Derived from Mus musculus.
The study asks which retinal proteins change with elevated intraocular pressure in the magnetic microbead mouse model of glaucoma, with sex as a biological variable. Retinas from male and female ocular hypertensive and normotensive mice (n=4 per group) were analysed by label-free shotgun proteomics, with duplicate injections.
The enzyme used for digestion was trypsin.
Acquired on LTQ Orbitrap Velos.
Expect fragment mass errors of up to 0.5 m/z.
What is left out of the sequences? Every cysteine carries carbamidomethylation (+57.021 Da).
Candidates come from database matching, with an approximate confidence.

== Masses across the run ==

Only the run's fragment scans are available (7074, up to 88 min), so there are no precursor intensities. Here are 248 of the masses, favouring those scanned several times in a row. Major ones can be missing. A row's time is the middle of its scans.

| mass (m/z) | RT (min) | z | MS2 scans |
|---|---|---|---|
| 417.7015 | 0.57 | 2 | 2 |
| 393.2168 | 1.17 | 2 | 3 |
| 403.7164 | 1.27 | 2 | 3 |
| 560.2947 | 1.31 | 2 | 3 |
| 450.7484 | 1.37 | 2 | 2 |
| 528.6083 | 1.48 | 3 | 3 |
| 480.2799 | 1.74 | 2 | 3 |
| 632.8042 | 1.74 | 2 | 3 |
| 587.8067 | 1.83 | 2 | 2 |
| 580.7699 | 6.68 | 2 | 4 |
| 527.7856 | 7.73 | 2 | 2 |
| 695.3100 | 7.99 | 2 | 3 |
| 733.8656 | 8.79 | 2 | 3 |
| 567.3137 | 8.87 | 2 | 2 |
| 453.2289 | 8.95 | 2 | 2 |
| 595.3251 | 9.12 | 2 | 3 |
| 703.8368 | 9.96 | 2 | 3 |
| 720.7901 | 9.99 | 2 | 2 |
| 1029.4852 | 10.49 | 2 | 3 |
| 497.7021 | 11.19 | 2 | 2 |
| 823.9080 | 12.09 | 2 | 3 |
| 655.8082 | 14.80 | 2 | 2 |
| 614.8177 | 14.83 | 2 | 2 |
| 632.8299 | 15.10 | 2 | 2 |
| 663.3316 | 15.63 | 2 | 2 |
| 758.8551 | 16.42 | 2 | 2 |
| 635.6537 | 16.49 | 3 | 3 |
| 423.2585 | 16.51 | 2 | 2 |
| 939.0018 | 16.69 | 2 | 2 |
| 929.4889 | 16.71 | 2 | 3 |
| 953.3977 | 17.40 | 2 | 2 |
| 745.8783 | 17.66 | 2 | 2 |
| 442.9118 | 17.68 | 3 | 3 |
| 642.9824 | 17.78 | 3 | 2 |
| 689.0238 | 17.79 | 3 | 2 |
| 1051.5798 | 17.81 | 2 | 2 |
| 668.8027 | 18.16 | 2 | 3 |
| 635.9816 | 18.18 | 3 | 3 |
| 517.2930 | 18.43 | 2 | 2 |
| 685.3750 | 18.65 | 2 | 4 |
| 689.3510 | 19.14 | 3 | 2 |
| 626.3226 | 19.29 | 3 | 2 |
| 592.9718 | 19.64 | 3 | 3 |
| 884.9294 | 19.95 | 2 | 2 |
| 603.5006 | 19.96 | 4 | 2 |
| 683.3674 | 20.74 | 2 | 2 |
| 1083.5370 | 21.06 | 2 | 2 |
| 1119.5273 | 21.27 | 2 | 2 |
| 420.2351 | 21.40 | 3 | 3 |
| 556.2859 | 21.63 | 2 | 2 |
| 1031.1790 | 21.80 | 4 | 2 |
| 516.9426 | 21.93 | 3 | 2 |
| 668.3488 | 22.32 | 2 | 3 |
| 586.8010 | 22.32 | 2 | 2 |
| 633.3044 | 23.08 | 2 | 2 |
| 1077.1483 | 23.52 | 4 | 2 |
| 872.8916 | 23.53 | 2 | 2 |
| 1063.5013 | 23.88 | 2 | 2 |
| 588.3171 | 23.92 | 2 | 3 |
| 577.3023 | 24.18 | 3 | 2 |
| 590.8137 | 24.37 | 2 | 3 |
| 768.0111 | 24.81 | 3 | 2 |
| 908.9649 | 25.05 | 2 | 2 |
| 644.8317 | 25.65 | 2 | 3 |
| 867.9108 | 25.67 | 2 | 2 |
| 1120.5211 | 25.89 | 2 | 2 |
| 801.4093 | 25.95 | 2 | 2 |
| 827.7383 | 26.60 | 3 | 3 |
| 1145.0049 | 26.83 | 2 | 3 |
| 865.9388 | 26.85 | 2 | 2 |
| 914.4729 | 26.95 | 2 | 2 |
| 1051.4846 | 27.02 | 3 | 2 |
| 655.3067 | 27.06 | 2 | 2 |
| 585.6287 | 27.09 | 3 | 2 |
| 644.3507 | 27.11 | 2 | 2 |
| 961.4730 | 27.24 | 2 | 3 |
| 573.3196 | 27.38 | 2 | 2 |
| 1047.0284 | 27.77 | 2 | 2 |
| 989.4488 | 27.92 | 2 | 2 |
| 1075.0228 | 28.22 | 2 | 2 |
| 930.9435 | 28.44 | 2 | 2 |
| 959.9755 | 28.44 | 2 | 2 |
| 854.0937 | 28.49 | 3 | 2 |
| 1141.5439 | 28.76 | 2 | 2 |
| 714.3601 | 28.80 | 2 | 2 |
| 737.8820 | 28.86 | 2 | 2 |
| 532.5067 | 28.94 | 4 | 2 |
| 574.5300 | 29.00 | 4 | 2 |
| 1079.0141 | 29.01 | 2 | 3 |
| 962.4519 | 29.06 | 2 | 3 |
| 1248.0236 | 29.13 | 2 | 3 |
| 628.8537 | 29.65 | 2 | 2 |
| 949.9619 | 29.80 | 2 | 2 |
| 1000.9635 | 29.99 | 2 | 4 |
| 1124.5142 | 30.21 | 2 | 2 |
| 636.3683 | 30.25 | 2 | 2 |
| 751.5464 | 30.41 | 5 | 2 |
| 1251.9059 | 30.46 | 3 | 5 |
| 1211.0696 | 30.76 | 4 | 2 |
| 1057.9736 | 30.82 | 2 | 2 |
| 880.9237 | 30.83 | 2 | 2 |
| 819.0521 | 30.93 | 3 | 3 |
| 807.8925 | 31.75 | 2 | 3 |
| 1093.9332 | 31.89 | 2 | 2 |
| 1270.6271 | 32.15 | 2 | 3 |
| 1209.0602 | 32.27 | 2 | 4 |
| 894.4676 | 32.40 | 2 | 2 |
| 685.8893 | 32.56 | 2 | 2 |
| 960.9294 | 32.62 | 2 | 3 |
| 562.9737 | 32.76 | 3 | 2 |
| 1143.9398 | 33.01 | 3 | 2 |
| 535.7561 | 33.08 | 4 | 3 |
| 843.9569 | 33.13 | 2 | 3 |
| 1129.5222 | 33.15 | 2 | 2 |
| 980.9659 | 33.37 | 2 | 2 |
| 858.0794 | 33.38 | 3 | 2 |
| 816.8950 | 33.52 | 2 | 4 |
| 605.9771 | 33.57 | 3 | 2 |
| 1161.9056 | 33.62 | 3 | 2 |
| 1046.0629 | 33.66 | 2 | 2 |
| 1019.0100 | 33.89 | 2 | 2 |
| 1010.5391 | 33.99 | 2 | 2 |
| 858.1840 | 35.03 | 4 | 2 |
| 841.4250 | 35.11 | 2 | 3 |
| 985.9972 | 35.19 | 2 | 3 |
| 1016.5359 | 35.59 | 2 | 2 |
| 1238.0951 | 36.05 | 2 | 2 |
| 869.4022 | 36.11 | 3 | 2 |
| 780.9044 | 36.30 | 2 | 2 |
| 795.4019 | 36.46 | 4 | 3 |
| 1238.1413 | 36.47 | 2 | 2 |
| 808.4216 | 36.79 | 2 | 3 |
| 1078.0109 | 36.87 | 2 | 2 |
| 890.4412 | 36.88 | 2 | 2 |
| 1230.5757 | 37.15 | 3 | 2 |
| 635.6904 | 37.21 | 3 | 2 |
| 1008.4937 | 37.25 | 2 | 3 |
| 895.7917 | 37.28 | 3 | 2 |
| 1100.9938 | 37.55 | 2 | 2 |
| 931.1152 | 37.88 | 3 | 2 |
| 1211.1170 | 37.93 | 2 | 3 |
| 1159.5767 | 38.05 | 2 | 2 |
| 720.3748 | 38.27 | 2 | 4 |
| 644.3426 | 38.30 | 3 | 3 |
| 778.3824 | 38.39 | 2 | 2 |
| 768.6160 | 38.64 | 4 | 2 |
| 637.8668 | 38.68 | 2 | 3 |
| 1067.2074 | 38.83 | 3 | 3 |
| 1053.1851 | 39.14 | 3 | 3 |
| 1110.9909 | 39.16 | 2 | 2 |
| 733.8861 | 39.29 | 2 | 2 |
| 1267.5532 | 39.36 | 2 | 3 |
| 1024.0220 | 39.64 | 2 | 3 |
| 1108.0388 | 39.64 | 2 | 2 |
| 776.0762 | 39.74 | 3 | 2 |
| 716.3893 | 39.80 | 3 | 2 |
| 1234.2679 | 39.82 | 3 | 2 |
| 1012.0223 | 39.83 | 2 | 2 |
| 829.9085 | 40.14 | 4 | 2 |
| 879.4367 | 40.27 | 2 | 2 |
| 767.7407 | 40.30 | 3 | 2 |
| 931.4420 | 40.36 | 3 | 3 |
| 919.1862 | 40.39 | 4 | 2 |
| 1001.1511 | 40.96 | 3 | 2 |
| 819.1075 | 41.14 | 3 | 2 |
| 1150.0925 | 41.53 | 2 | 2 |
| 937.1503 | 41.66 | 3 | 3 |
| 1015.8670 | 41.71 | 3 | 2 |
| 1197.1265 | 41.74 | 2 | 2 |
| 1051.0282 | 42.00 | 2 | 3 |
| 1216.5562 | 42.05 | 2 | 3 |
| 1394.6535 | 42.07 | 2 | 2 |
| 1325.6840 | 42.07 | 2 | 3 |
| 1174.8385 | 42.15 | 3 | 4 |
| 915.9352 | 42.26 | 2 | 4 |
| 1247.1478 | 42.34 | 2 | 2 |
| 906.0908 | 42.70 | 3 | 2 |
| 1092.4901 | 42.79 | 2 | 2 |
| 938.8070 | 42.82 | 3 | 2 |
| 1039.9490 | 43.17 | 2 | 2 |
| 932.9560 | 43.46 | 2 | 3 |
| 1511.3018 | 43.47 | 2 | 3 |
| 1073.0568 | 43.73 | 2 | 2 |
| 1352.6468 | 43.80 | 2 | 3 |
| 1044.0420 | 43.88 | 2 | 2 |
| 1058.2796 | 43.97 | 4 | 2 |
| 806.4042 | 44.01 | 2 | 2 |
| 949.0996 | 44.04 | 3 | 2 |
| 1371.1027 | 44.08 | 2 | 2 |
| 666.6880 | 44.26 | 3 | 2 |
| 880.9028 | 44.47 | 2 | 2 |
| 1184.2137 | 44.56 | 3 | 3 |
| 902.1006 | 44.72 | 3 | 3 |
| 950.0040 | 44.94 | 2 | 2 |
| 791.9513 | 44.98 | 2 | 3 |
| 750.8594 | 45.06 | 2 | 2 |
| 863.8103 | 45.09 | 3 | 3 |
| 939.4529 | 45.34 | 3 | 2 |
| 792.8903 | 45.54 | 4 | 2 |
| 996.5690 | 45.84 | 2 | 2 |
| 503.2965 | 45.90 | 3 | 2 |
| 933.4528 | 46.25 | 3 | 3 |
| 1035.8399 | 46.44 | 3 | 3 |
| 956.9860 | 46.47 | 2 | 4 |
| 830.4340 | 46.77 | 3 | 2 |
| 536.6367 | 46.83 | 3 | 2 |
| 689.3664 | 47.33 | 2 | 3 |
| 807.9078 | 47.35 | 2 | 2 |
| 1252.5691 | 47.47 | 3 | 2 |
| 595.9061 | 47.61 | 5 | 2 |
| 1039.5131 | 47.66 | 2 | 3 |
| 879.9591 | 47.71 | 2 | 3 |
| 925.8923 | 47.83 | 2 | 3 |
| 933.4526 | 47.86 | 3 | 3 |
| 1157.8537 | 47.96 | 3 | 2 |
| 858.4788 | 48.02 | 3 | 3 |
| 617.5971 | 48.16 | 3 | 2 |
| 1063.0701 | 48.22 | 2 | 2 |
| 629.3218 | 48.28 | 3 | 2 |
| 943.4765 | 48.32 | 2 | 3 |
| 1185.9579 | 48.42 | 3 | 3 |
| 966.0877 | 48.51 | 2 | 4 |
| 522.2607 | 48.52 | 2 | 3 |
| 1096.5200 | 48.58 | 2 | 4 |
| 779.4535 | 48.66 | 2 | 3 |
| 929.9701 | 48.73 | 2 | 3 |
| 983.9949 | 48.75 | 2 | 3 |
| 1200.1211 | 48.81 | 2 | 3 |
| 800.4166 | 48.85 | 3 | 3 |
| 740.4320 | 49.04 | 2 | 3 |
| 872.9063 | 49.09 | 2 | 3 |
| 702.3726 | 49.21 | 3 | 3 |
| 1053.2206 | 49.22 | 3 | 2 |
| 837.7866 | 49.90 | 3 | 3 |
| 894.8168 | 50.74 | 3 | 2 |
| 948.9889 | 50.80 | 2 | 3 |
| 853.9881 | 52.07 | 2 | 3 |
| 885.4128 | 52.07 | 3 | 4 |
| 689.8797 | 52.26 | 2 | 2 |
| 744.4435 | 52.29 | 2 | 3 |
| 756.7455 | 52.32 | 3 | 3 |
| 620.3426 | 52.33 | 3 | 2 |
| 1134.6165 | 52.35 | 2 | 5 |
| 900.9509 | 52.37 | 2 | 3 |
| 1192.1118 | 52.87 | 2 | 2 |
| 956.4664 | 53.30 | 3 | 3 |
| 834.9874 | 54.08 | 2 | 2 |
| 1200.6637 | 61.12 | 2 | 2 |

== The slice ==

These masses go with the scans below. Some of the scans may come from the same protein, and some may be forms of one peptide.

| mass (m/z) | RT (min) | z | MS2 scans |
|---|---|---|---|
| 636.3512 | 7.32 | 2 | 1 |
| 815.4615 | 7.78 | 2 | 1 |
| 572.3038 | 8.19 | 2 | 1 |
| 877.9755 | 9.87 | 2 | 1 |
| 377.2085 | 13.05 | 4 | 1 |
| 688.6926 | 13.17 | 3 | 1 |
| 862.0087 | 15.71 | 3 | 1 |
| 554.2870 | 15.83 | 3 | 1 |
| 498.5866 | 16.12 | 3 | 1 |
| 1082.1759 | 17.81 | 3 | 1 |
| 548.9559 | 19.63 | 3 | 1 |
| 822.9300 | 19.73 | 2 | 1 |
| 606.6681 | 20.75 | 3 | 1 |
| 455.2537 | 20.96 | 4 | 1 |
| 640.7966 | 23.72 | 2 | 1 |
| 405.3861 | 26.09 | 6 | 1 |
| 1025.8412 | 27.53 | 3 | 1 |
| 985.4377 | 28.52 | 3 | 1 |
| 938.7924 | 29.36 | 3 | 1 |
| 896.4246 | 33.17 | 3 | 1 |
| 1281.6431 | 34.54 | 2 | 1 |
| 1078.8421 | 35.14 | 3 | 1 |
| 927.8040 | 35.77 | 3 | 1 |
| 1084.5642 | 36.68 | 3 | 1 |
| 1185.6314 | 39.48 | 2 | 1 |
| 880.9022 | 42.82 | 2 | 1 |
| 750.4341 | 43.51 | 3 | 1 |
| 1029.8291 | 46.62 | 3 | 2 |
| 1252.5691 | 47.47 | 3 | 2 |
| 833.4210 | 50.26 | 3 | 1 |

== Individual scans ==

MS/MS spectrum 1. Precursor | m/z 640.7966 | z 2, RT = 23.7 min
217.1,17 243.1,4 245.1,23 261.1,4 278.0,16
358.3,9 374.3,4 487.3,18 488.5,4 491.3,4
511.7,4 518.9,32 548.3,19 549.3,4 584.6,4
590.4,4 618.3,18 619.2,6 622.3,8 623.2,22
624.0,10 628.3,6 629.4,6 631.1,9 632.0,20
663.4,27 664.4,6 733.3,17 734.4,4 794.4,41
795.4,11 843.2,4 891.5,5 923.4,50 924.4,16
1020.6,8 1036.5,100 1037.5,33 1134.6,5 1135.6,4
Hits:
  LMIEMDGTENK (prob. 99%)
Protein: Alpha-enolase (Eno1, P17182)
What each peak is:
mz,ion
217.1,a2
243.1,y2-H2O
245.1,b2
261.1,y2
358.3,b3
487.3,b4
491.3,y4
518.9,y9^2
548.3,y5
549.3,y5+i
584.6,y10^2
590.4,a5
618.3,b5
619.2,b5+i
632.0,parent-H2O^2
663.4,y6
664.4,y6+i
733.3,b6
734.4,b6+i
794.4,y7
795.4,y7+i
891.5,b8
923.4,y8
924.4,y8+i
1020.6,b9
1036.5,y9
1037.5,y9+i
1134.6,b10

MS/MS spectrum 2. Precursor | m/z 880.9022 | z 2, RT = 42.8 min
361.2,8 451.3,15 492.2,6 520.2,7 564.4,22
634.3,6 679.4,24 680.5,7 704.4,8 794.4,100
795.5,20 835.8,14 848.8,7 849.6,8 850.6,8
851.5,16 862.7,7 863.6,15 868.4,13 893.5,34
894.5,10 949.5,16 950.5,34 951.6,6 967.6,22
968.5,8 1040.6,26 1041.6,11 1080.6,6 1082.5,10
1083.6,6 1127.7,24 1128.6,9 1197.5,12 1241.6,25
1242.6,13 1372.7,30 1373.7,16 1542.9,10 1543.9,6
Hits:
  GYKCLECGDAFALEK (prob. 80%)
Protein: Zinc finger protein 532 (Znf532, Q6NXK2), if the peptide is right
What each peak is:
mz,ion
492.2,b4-NH3
850.6,y8
893.5,b7-H2O
894.5,b7-H2O+i
950.5,b8-H2O
951.6,b8-H2O+i
1372.7,b12
1373.7,b12+i

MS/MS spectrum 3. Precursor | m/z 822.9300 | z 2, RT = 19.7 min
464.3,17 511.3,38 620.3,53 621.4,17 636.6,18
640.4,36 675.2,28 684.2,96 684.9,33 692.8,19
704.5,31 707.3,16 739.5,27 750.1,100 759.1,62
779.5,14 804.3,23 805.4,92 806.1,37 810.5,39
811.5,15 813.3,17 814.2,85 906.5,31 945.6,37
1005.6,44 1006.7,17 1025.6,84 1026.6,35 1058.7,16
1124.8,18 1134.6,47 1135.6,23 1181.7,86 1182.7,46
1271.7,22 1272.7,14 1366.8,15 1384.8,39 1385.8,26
Hits:
  FMGKGVSQAVEHINK (prob. 99%)
Protein: Alpha-enolase (Eno1, P17182)
What each peak is:
mz,ion
464.3,b4
511.3,y4
620.3,b6
621.4,b6+i
636.6,b12^2
640.4,y5
684.2,y13^2
692.8,b13^2
707.3,b7
739.5,y6
810.5,y7
811.5,y7+i
814.2,parent-H2O^2
906.5,b9
1005.6,b10
1006.7,b10+i
1025.6,y9
1026.6,y9+i
1124.8,y10
1134.6,b11
1135.6,b11+i
1181.7,y11
1182.7,y11+i
1271.7,b12
1272.7,b12+i
1366.8,y13
1384.8,b13
1385.8,b13+i

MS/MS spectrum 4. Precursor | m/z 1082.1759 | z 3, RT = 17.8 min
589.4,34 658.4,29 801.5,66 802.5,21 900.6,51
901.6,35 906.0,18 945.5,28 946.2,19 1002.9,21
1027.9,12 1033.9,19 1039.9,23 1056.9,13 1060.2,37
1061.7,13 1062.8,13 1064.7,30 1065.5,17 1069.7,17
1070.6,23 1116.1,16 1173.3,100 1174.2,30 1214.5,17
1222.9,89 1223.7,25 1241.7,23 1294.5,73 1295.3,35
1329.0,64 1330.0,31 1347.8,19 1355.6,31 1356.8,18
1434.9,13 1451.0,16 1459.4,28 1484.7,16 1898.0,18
Hits:
  KAEGGSQPGAGGGHGVSPTQEGGPEDVPDGGQISK (prob. 90%)
Protein: Filensin (Bfsp1, A2AMT1)
What each peak is:
mz,ion
589.4,y6
658.4,b7
801.5,y8
802.5,y8+i
900.6,y9
901.6,y9+i
906.0,y18^2 or y29^3
945.5,b21^2
1002.9,b23^2
1027.9,y21^2 or b34-H2O^3
1033.9,b34^3 or y34-H2O^3
1039.9,y34^3
1173.3,b26^2
1222.9,b27^2
1241.7,y12
1294.5,y28^2
1329.0,b29^2
1347.8,b16
1355.6,y14
1356.8,y14+i
1434.9,b17
1484.7,y15
1898.0,y19

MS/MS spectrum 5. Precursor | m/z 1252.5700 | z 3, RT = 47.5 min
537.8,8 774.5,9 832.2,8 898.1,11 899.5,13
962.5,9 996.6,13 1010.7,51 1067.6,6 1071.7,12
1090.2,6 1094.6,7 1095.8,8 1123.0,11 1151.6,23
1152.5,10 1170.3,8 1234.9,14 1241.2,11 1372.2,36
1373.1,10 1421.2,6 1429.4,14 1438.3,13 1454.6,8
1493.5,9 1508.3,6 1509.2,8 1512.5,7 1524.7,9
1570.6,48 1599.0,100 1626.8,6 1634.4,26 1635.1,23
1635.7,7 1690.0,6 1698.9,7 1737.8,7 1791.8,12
Hits:
  CSLQAGPGQNPESQGGPAPEMDNLMDMLVNTQGRR (prob. 90%)
Protein: Purkinje cell protein 2 (Pcp2, P12660)
What each peak is:
mz,ion
537.8,y9^2
774.5,y13^2
832.2,y14^2
899.5,b9
1010.7,y17^2
1090.2,y31^3
1094.6,y19^2
1123.0,y20^2
1151.6,y21^2
1170.3,y33^3
1372.2,y25^2
1429.4,y26^2
1454.6,b14
1493.5,y27^2 or b15-H2O
1570.6,y29^2 or b30^2
1599.0,y30^2
1634.4,y31^2

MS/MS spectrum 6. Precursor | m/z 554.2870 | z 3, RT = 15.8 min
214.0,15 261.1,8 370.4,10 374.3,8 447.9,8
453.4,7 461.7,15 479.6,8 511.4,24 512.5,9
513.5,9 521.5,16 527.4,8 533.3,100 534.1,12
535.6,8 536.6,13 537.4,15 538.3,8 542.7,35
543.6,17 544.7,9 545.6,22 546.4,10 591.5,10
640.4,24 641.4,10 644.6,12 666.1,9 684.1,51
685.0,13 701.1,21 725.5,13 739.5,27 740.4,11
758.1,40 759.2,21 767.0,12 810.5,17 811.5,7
Against scan 3, the neutral mass is about 15.99 Da heavier. Shared peaks include that scan's y4, y5, y6, y7 and y13^2. Shifted by that mass, divided by the ion's charge: that scan's b12^2 to 644.6, b13^2 to 701.1.
Hits:
  FM[Oxidation]GKGVSQAVEHINK (prob. 99%)
Protein: Alpha-enolase (Eno1, P17182)
What each peak is:
mz,ion
261.1,y2
370.4,y6^2
374.3,y3
511.4,y4
512.5,y4+i
537.4,b5
591.5,y11^2
640.4,y5
641.4,y5+i
644.6,b12^2
684.1,y13^2
701.1,b13^2
739.5,y6
740.4,y6+i
758.1,b14^2
810.5,y7
811.5,y7+i

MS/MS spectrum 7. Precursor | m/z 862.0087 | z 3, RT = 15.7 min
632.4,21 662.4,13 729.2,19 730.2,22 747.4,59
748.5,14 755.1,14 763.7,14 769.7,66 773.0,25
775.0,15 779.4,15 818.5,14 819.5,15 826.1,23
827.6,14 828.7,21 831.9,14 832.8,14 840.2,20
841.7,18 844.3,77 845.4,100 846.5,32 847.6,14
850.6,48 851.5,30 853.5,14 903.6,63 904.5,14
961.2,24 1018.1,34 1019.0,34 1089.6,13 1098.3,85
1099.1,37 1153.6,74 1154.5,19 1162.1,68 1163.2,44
Hits:
  TCQCNDNFSGHNCGTCRPGWR (prob. 90%)
Protein: 5,6-dihydroxyindole-2-carboxylic acid oxidase (Tyrp1, P07147)
What each peak is:
mz,ion
632.4,y10^2
729.2,y12^2
773.0,y13^2
779.4,b6
903.6,y15^2
961.2,y16^2
1018.1,y17^2
1098.3,y18^2
1162.1,y19^2

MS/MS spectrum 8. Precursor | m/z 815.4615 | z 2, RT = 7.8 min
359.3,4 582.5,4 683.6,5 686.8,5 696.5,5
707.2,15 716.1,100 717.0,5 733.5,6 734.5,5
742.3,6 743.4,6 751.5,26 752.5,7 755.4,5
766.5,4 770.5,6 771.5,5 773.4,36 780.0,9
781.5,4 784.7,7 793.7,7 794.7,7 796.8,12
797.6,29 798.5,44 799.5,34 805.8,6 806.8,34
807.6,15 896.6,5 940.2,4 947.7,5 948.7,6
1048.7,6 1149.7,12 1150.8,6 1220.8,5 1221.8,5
Hits:
  AKPLATTQPAKTSTSK (prob. 90%)
Protein: Microtubule-associated protein 4 (Map4, P27546)
What each peak is:
mz,ion
582.5,b6
683.6,b7
707.2,y14-H2O^2
716.1,y14^2
780.0,y15^2
793.7,b8-H2O
806.8,parent-H2O^2
947.7,y9
1048.7,y10
1149.7,y11
1150.8,y11+i
1220.8,y12

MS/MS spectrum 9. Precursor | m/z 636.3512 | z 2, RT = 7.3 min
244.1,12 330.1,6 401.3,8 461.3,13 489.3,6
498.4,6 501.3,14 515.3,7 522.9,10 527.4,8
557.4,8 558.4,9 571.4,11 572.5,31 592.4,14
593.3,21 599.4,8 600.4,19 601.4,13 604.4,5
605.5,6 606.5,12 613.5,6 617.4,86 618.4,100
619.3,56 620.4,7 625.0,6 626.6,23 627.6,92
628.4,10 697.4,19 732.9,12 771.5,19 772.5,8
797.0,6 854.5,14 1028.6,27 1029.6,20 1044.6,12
Hits:
  KVSADGAAKAEPK (prob. 90%)
Protein: Non-histone chromosomal protein HMG-14 (Hmgn1, P18608)
What each peak is:
mz,ion
501.3,b5
522.9,y11^2
558.4,b6
572.5,y5 or y12^2
627.6,parent-H2O^2
697.4,y7-NH3
771.5,y8
772.5,y8+i
1028.6,b11
1029.6,b11+i
1044.6,y11

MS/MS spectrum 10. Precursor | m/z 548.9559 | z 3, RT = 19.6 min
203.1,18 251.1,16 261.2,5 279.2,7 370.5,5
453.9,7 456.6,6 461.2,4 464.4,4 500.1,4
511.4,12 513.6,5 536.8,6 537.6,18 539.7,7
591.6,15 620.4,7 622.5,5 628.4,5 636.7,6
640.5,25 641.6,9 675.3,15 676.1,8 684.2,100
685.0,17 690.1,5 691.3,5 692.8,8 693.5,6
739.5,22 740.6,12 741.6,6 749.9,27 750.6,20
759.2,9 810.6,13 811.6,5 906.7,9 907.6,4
The same neutral mass as scan 3, in a different charge state and at about the same time. Recurring here: that scan's b6, b9, b12^2, y4, y5, y6, y7 and y13^2.
Hits:
  FMGKGVSQAVEHINK (prob. 99%)
Protein: Alpha-enolase (Eno1, P17182)
What each peak is:
mz,ion
279.2,b2
370.5,y6^2
453.9,b9^2
464.4,b4
511.4,y4
513.6,y9^2
591.6,y11^2
620.4,b6
622.5,y5-H2O
636.7,b12^2
640.5,y5
641.6,y5+i
684.2,y13^2
739.5,y6
740.6,y6+i
749.9,y14^2 or b14^2
810.6,y7
811.6,y7+i
906.7,b9
907.6,b9+i

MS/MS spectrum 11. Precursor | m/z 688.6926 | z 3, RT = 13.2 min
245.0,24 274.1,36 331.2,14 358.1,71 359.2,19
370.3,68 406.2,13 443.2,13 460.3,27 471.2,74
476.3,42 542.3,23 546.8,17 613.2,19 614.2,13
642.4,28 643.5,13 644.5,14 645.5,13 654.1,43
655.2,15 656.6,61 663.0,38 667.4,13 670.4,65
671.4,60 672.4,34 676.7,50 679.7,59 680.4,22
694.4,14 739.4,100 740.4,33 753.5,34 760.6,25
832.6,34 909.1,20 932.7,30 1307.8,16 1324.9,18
Hits:
  QASISGPAPTKASGAPPGGQQR via the M+1 peak (prob. 90%)
Protein: Synapsin-1 (Syn1, O88935)
What each peak is:
mz,ion
245.0,y4^2
370.3,y7^2
642.4,y6
643.5,y6+i
663.0,b15^2
667.4,y14-H2O^2
676.7,y14^2
694.4,b8-H2O
739.4,y7
740.4,y7+i
760.6,y16^2
832.6,y18^2
932.7,y20^2
1324.9,b15

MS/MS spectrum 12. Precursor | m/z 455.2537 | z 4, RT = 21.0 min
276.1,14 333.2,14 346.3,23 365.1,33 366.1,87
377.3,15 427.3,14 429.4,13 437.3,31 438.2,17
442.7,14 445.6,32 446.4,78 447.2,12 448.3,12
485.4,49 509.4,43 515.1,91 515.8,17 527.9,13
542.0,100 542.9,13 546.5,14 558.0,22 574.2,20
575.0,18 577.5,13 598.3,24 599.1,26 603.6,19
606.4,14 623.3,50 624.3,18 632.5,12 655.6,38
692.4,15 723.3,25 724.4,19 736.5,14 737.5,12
Hits:
  FKAEHDQLLLNYAKK (prob. 99%)
Protein: Lamin-B1 (Lmnb1, P14733)
What each peak is:
mz,ion
276.1,b2
346.3,y3
365.1,b6^2
448.3,a4 or y11^3
485.4,b8^2
509.4,y4
515.1,y13^3
542.0,b9^2
598.3,b10^2
603.6,y10^2
623.3,y5
624.3,y5+i
655.6,b11^2
736.5,y6 or y12^2

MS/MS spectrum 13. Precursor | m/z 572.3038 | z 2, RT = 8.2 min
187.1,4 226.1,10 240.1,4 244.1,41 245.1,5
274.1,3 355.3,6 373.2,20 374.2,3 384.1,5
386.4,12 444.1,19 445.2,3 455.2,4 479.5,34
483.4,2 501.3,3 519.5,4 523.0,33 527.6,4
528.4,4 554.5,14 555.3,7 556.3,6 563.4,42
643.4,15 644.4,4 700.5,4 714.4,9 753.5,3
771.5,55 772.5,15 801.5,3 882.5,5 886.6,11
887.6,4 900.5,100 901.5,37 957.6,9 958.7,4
Compared with scan 9, the neutral mass is about 128.09 Da lighter. Shared peaks include scan 9's y8 and y11^2. Shifted by that mass: scan 9's b11 to 900.5 (b10 here).
Hits:
  VSADGAAKAEPK (prob. 99%)
Protein: Non-histone chromosomal protein HMG-14 (Hmgn1, P18608)
What each peak is:
mz,ion
187.1,b2
226.1,y2-H2O
240.1,b3-H2O
244.1,y2
373.2,b4 or y3
386.4,y8^2 or b9^2
444.1,y4 or y9^2
479.5,y10^2
483.4,b6-H2O
501.3,b6
523.0,y11^2
554.5,y5-H2O or b7-H2O
563.4,parent-H2O^2
643.4,y6
644.4,y6+i
700.5,b8
714.4,y7
771.5,y8
772.5,y8+i
882.5,b10-H2O
886.6,y9
887.6,y9+i
900.5,b10
901.5,b10+i
957.6,y10
958.7,y10+i

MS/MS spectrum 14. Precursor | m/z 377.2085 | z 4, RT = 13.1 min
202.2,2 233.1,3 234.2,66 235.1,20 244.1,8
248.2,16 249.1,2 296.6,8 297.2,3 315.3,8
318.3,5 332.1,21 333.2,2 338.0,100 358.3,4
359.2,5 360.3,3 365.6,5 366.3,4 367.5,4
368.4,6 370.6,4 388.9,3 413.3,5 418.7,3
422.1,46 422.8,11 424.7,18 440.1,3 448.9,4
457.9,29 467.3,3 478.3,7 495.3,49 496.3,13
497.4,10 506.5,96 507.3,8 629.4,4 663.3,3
Hits:
  PHPYPALTPEQKK (prob. 99%)
Protein: Fructose-bisphosphate aldolase A (Aldoa, P05064)
What each peak is:
mz,ion
244.1,y6^3
248.2,b4^2
296.6,b5^2
332.1,b3 or b6^2
338.0,y9^3
365.6,y6^2
388.9,b7^2
422.1,y7^2
424.7,y11^3
457.9,y8^2
495.3,b4
496.3,b4+i
506.5,y9^2
629.4,y5
663.3,b6

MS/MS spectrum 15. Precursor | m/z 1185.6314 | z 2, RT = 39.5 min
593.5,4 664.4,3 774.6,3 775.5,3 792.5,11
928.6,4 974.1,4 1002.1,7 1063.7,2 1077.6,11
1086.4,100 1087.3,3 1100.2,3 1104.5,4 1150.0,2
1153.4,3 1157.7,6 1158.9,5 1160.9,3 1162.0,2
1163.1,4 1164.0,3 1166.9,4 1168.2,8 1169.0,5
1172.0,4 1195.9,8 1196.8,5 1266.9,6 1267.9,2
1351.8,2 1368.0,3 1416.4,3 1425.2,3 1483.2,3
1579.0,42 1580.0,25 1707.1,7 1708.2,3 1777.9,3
Hits:
  AQPAGPAAQPGGTAPGLAALQALGER (prob. 90%)
Protein: Filensin (Bfsp1, A2AMT1)
What each peak is:
mz,ion
593.5,b7
664.4,b8
774.6,b9-H2O
792.5,b9
1002.1,y22^2
1086.4,y24^2
1104.5,b13
1157.7,b14-H2O
1158.9,b14-H2O+i
1195.9,y12
1196.8,y12+i
1266.9,y13
1267.9,y13+i
1368.0,y14
1579.0,y17
1580.0,y17+i
1707.1,y18
1708.2,y18+i
1777.9,y19

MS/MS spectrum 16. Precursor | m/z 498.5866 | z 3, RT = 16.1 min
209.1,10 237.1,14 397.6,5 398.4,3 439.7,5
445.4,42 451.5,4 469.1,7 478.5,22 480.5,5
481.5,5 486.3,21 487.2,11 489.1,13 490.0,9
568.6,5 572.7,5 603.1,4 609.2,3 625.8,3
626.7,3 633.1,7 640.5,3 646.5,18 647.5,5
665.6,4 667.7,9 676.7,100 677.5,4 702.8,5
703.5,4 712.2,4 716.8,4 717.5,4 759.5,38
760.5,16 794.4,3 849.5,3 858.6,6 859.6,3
Hits:
  AASEKSCNCLLLK (prob. 99%)
Protein: Alpha-enolase (Eno1, P17182)
What each peak is:
mz,ion
445.4,y11-H2O^3
486.3,y4
568.6,y9^2
633.1,y10^2
646.5,y5
647.5,y5+i
667.7,y11-H2O^2 or y11-NH3^2
676.7,y11^2
712.2,y12^2

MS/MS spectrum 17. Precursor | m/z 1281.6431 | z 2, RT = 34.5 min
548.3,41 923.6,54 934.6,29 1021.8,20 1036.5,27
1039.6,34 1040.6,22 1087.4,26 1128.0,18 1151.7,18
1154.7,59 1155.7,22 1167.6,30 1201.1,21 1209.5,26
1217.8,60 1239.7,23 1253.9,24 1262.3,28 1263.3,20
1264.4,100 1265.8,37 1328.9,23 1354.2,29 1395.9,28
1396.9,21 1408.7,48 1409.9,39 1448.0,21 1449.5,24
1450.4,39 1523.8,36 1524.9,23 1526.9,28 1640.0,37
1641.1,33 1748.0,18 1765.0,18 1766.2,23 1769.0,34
Relative to scan 1, this peptide measures about 1281.69 Da heavier. The peaks in common include that scan's y5, y8 and y9. Moved by the same mass: that scan's b2 to 1526.9 (b13 here), b3 to 1640.0 (b14 here), b4 to 1769.0 (b15 here).
Hits:
  VNVVEQEKIDKLMIEMDGTENK (prob. 90%)
Protein: Alpha-enolase (Eno1, P17182)
What each peak is:
mz,ion
548.3,y5
923.6,y8
1036.5,y9
1039.6,b9
1040.6,b9+i
1087.4,b19^2
1151.7,b20^2
1154.7,b10
1155.7,b10+i
1167.6,y10
1265.8,b11-NH3
1395.9,b12
1396.9,b12+i
1408.7,y12
1409.9,y12+i
1523.8,y13
1524.9,y13+i
1526.9,b13
1640.0,b14
1641.1,b14+i
1748.0,y15-NH3
1765.0,y15
1766.2,y15+i
1769.0,b15

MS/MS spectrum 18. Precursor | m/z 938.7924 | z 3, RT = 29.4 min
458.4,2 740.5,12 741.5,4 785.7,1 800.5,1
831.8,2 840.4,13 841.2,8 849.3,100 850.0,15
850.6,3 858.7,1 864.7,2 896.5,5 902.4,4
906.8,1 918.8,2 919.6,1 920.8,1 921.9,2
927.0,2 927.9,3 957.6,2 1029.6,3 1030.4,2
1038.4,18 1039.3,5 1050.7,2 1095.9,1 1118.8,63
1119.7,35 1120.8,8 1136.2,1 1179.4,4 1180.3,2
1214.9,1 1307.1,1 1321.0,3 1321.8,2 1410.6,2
Hits:
  KGYFEDRRPSANCDPYAVTEAIVR (prob. 90%)
Protein: Glutamine synthetase (Glul, P15105)
What each peak is:
mz,ion
458.4,y4
740.5,b6
741.5,b6+i
849.3,b14^2
896.5,b7
1038.4,y18^2
1118.8,y10
1119.7,y10+i
1179.4,b20^2
1321.0,b23^2

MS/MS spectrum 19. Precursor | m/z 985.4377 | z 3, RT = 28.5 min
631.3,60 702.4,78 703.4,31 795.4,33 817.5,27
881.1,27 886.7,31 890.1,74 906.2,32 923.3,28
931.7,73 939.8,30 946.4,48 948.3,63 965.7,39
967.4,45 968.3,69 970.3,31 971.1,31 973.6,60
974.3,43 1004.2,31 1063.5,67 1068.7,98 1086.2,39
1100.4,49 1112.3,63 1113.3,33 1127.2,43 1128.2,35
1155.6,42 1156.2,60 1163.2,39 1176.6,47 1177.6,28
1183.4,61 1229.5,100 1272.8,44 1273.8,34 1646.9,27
Hits:
  TSGDNDGQKKVQEEFDIDMDAPETER (prob. 90%)
Protein: Calmodulin regulator protein PCP4 (Pcp4, P63054)
What each peak is:
mz,ion
631.3,y5
702.4,y6
703.4,y6+i
817.5,y7
881.1,b16-H2O^2
890.1,b16^2
946.4,b17^2
948.3,y8
1004.2,b18^2
1063.5,y9
1127.2,b20^2
1176.6,y10
1177.6,y10+i
1183.4,y20^2

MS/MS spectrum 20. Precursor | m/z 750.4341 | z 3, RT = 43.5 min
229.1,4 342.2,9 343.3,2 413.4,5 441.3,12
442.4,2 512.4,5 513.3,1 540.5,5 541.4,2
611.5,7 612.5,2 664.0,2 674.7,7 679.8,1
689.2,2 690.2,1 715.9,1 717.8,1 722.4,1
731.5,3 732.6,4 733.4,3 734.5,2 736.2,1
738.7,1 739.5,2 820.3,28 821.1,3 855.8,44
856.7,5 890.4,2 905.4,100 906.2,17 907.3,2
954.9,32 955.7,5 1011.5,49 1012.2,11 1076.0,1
Hits:
  VELVVAPAGVTLKEANEILQR (prob. 90%)
Protein: Inosine-5'-monophosphate dehydrogenase 1 (Impdh1, P50096)
What each peak is:
mz,ion
229.1,b2
342.2,b3
441.3,b4
442.4,b4+i
540.5,b5
541.4,b5+i
611.5,b6
612.5,b6+i
674.7,y19^3
820.3,y15^2
855.8,y16^2
905.4,y17^2
954.9,y18^2
1011.5,y19^2

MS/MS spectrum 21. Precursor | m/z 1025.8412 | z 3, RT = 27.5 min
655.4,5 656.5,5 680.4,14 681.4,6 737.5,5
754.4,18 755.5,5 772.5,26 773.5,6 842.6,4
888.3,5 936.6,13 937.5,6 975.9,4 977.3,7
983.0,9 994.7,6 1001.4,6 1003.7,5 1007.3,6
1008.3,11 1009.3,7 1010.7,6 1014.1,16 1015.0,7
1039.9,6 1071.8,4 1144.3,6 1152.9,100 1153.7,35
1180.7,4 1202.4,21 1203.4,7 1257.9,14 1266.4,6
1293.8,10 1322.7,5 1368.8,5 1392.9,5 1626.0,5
Hits:
  ESAEKQVPEGGSQVQEVLEDQKPVSYSK (prob. 90%)
Protein: NADH dehydrogenase (Ubiquinone) flavoprotein 3 (Ndufv3, Q91WP8)
What each peak is:
mz,ion
680.4,y6
681.4,y6+i
754.4,b7-H2O
772.5,b7
773.5,b7+i
842.6,b16^2
936.6,y8
937.5,y8+i
983.0,y17^2 or y27^3
1039.9,y19^2
1152.9,y21^2
1180.7,y10
1202.4,y22^2
1266.4,y23^2
1293.8,y11
1392.9,y12

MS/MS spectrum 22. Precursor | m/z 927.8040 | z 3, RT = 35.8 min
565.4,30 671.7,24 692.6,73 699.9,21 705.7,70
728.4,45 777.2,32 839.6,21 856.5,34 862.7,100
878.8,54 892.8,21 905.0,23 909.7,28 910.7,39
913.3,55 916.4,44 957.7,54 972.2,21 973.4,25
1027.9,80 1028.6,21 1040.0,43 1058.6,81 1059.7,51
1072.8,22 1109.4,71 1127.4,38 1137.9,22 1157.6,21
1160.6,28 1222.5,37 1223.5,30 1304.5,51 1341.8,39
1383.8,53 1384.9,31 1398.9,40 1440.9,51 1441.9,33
Hits:
  GLSRQPSLSAACLGPEVTTQYGGLYR (prob. 99%)
Protein: Acylamino-acid-releasing enzyme (Apeh, Q8R146)
What each peak is:
mz,ion
565.4,y5
671.7,b13^2
692.6,y12^2
699.9,b14^2
728.4,y6
839.6,b8
856.5,y7
862.7,b17^2
892.8,y16^2
913.3,b18^2
957.7,y8
972.2,y18^2
1027.9,b20^2
1028.6,y19^2
1058.6,y9
1059.7,y9+i
1109.4,b21^2
1137.9,b22^2
1157.6,y10
1222.5,b24^2
1304.5,b25^2
1341.8,b13
1383.8,y12
1384.9,y12+i
1398.9,b14
1440.9,y13
1441.9,y13+i

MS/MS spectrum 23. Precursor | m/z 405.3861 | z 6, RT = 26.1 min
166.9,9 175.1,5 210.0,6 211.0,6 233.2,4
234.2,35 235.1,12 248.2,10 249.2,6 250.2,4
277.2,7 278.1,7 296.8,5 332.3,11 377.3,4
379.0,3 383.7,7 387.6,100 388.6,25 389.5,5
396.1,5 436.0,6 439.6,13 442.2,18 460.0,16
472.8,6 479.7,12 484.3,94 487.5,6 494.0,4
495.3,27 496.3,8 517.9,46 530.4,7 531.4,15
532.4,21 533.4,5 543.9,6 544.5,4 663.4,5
Against scan 14, the neutral mass is about 921.47 Da heavier. Recurring here: that scan's b4, b4^2 and b6.
Hits:
  PHPYPALTPEQKKELSDIAHR (prob. 99%)
Protein: Fructose-bisphosphate aldolase A (Aldoa, P05064)
What each peak is:
mz,ion
166.9,b3^2
175.1,y1
248.2,b4^2
332.3,b3 or b6^2
439.6,b8^2
495.3,b4
517.9,y13^3
663.4,b6

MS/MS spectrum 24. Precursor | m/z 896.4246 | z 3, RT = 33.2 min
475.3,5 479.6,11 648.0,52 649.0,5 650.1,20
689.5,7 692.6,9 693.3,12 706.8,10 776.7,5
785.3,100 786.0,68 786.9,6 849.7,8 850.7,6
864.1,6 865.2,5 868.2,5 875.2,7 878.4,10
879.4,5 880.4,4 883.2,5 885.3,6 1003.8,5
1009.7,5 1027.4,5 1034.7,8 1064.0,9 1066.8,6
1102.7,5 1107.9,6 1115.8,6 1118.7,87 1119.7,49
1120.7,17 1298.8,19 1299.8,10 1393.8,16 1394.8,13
Hits:
  GYFEDRRPSAN[Deamidated]CDPYAVTEAIVR (prob. 40%)
Protein: Glutamine synthetase (Glul, P15105), if the peptide is right
What each peak is:
mz,ion
648.0,b11^2
785.3,b13^2
1115.8,b19^2
1118.7,y10
1119.7,y10+i
1393.8,y12
1394.8,y12+i

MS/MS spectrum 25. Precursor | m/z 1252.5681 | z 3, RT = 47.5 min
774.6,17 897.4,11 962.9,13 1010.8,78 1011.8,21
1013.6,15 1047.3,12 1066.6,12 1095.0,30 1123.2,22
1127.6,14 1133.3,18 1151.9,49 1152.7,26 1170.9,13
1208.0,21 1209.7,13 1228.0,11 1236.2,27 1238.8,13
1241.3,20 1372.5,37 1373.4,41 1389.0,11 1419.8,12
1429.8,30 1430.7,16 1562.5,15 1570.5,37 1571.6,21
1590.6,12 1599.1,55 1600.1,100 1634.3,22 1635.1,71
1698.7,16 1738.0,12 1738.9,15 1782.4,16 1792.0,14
The same precursor as scan 5 and at about the same time. Recurring here: that scan's y13^2, y17^2, y20^2, y21^2, y25^2, y30^2 and y31^2.
Hits:
  CSLQAGPGQNPESQGGPAPEMDNLMDMLVNTQGRR (prob. 90%)
Protein: Purkinje cell protein 2 (Pcp2, P12660)
What each peak is:
mz,ion
774.6,y13^2
897.4,y15^2
1010.8,y17^2
1013.6,b10
1047.3,y29^3 or b21^2
1123.2,y20^2
1151.9,y21^2
1209.7,b24-H2O^2
1372.5,y25^2
1570.5,y29^2 or b30^2
1599.1,y30^2
1634.3,y31^2
1698.7,y32^2
1782.4,b34-H2O^2

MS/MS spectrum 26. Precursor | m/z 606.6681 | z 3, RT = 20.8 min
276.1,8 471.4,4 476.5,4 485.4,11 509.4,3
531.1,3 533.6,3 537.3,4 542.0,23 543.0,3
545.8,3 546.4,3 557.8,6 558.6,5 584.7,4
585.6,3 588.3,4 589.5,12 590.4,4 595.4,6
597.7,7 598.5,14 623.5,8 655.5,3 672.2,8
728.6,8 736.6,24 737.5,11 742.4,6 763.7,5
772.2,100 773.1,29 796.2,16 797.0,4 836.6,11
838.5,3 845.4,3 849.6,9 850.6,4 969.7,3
Same neutral mass as scan 12, in a different charge state and at about the same time. Recurring here: scan 12's b2, b8^2, b9^2, b10^2, b11^2, y4 and y5.
Hits:
  FKAEHDQLLLNYAKK (prob. 99%)
Protein: Lamin-B1 (Lmnb1, P14733)
What each peak is:
mz,ion
276.1,b2
485.4,b8^2
509.4,y4
542.0,b9^2
589.5,b10-H2O^2
595.4,b5-H2O
598.5,b10^2
623.5,y5
655.5,b11^2
672.2,y11^2
736.6,y6 or y12^2
772.2,y13^2
838.5,b7-H2O
849.6,y7
850.6,y7+i
969.7,b8

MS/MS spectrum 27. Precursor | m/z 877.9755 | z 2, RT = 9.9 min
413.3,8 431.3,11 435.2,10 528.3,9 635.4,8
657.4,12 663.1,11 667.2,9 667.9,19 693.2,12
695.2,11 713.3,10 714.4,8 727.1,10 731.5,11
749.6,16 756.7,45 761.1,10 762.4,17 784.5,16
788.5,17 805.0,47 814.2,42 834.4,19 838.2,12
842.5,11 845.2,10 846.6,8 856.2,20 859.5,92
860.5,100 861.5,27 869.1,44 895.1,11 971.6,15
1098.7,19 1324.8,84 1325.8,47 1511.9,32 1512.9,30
Hits:
  AGSSKPEASRPLTTGAPK (prob. 99%)
Protein: NADH dehydrogenase (Ubiquinone) flavoprotein 3 (Ndufv3, Q91WP8)
What each peak is:
mz,ion
413.3,b5-H2O
431.3,b5
528.3,b6
657.4,b7
663.1,y13^2
727.1,y14^2
756.7,b16^2
784.5,y8
805.0,b17^2 or y16-H2O^2
814.2,y16^2
842.5,y17^2
869.1,parent-H2O^2
971.6,b10
1098.7,y11
1324.8,y13
1325.8,y13+i
1511.9,b16
1512.9,b16+i

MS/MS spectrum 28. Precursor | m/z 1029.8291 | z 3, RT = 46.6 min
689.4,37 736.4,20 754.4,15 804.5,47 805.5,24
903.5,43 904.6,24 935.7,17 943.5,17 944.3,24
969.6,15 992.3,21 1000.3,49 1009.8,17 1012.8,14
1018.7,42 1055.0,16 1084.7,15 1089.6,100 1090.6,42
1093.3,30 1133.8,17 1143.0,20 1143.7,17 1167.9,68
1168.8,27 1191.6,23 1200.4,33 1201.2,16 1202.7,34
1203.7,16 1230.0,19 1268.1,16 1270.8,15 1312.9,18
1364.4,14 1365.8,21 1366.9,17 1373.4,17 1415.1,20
Hits:
  QMYMSLPQGEKVQAMYIWVDGTGEGLR (prob. 90%)
Protein: Glutamine synthetase (Glul, P15105)
What each peak is:
mz,ion
689.4,y7
736.4,b6-H2O
754.4,b6
804.5,y8
805.5,y8+i
903.5,y9
904.6,y9+i
943.5,b16^2
1000.3,b17^2
1055.0,y19^2
1089.6,y10
1090.6,y10+i
1093.3,b18^2
1133.8,b19-H2O^2
1143.0,b19^2
1167.9,y21^2
1200.4,b20^2
1202.7,y11
1203.7,y11+i
1268.1,y23^2
1365.8,y12
1366.9,y12+i
1415.1,y25^2

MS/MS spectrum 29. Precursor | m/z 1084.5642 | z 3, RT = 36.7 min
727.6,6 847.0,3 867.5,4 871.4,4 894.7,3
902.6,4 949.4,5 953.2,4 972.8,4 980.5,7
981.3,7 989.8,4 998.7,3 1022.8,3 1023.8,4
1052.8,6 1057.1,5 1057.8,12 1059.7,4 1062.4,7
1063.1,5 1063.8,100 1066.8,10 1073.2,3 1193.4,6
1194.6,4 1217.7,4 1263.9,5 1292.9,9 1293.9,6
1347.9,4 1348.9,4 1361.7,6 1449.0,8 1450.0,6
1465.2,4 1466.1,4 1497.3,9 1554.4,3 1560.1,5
Hits:
  SVVLMSHLGRPDGVPM[Oxidation]PDKYSLEPVAAELK (prob. 90%)
Protein: Phosphoglycerate kinase 1 (Pgk1, P09411)
What each peak is:
mz,ion
727.6,y7
953.2,b18^2
1052.8,a10
1063.8,b10-NH3
1193.4,y22^2
1292.9,b12
1293.9,b12+i
1347.9,y12
1449.0,b14
1450.0,b14+i
1560.1,y14

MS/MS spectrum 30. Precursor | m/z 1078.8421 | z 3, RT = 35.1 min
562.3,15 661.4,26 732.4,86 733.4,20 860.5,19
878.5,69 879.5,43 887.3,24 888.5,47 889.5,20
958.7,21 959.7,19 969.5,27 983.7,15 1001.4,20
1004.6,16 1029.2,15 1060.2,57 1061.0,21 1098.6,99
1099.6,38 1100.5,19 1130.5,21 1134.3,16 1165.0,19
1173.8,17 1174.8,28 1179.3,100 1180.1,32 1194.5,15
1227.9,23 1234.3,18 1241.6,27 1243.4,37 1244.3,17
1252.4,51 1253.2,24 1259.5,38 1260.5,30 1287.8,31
Hits:
  STVFKTTIPEEEEEEEEEPIGVAVEEER (prob. 90%)
Protein: Lamin-B1 (Lmnb1, P14733)
What each peak is:
mz,ion
562.3,y4
661.4,y5
732.4,y6
733.4,y6+i
860.5,b8-H2O
878.5,b8
879.5,b8+i
888.5,y8
889.5,y8+i
1004.6,b17^2
1060.2,b18-H2O^2
1098.6,y10
1099.6,y10+i
1130.5,y19^2
1179.3,y20^2
1252.4,b22^2
1287.8,b23^2

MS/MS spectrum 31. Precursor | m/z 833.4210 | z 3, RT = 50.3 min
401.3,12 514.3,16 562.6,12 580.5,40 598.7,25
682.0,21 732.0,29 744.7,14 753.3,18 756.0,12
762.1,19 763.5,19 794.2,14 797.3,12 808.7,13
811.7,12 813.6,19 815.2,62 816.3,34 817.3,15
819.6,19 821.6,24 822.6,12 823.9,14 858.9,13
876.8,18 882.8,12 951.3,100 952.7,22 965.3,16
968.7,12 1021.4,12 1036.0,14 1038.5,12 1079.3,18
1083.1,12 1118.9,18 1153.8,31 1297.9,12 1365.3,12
Hits:
  GLSGLGIPLFYGSSCLGGPTGFQGR (prob. 90%)
Protein: Sterile alpha motif domain-containing protein 7 (Samd7, Q8C8Y5)
What each peak is:
mz,ion
580.5,b7-H2O
598.7,b7
682.0,y14-H2O^2
808.7,b9
819.6,y8
876.8,y9
951.3,y18^2
1118.9,b11
1153.8,b24-H2O^2

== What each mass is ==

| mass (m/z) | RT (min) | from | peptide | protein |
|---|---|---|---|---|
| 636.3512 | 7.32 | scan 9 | KVSADGAAKAEPK | Hmgn1 |
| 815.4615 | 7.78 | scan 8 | AKPLATTQPAKTSTSK | Map4 |
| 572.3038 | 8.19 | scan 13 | VSADGAAKAEPK | Hmgn1 |
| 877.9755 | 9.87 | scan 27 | AGSSKPEASRPLTTGAPK | Ndufv3 |
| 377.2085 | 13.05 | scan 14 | PHPYPALTPEQKK | Aldoa |
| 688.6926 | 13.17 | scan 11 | QASISGPAPTKASGAPPGGQQR via the M+1 peak | Syn1 |
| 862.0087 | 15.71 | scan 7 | TCQCNDNFSGHNCGTCRPGWR | Tyrp1 |
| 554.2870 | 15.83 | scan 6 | FM[Oxidation]GKGVSQAVEHINK | Eno1 |
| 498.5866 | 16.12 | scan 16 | AASEKSCNCLLLK | Eno1 |
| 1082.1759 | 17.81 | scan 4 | KAEGGSQPGAGGGHGVSPTQEGGPEDVPDGGQISK | Bfsp1 |
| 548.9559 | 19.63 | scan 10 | FMGKGVSQAVEHINK | Eno1 |
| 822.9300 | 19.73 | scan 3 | FMGKGVSQAVEHINK | Eno1 |
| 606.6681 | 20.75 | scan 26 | FKAEHDQLLLNYAKK | Lmnb1 |
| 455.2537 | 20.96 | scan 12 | FKAEHDQLLLNYAKK | Lmnb1 |
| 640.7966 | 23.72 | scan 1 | LMIEMDGTENK | Eno1 |
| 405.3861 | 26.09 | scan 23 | PHPYPALTPEQKKELSDIAHR | Aldoa |
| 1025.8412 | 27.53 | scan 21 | ESAEKQVPEGGSQVQEVLEDQKPVSYSK | Ndufv3 |
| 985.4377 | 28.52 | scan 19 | TSGDNDGQKKVQEEFDIDMDAPETER | Pcp4 |
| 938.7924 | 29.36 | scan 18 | KGYFEDRRPSANCDPYAVTEAIVR | Glul |
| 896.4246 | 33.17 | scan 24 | GYFEDRRPSAN[Deamidated]CDPYAVTEAIVR (only a guess) | Glul, if the peptide is right |
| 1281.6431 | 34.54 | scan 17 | VNVVEQEKIDKLMIEMDGTENK | Eno1 |
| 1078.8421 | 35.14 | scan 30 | STVFKTTIPEEEEEEEEEPIGVAVEEER | Lmnb1 |
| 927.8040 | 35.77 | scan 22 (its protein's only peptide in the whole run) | GLSRQPSLSAACLGPEVTTQYGGLYR | Apeh (rests on one peptide) |
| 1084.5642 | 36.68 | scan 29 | SVVLMSHLGRPDGVPM[Oxidation]PDKYSLEPVAAELK | Pgk1 |
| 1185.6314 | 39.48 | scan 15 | AQPAGPAAQPGGTAPGLAALQALGER | Bfsp1 |
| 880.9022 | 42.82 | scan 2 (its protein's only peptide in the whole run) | GYKCLECGDAFALEK (uncertain) | Znf532, if the peptide is right (rests on one peptide) |
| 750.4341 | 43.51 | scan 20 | VELVVAPAGVTLKEANEILQR | Impdh1 |
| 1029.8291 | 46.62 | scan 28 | QMYMSLPQGEKVQAMYIWVDGTGEGLR | Glul |
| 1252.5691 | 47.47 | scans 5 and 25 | CSLQAGPGQNPESQGGPAPEMDNLMDMLVNTQGRR | Pcp2 |
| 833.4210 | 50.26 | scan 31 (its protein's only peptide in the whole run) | GLSGLGIPLFYGSSCLGGPTGFQGR | Samd7 (rests on one peptide) |

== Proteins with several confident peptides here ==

- Scans 1, 3, 6, 10, 16 and 17: 4 peptides of Alpha-enolase (Eno1, P17182). These scans cover residues 57-71, 82-103 and 331-343 of its 434 residues.
- Scans 4 and 15: 2 peptides of Filensin (Bfsp1, A2AMT1). These scans cover residues 18-43 and 403-437 of its 669 residues.
- Scans 9 and 13: 2 peptides of Non-histone chromosomal protein HMG-14 (Hmgn1, P18608). These scans cover residues 5-17 of its 96 residues.
- Scans 12, 26 and 30: 2 peptides of Lamin-B1 (Lmnb1, P14733). These scans cover residues 111-125 and 544-571 of its 588 residues.
- Scans 14 and 23: 2 peptides of Fructose-bisphosphate aldolase A (Aldoa, P05064). These scans cover residues 2-22 of its 364 residues.
- Scans 18 and 28: 2 peptides of Glutamine synthetase (Glul, P15105). These scans cover residues 15-41 and 334-357 of its 373 residues. Scan 24 may belong here too.
- Scans 21 and 27: 2 peptides of NADH dehydrogenase (Ubiquinone) flavoprotein 3 (Ndufv3, Q91WP8). These scans cover residues 185-202 and 351-378 of its 469 residues.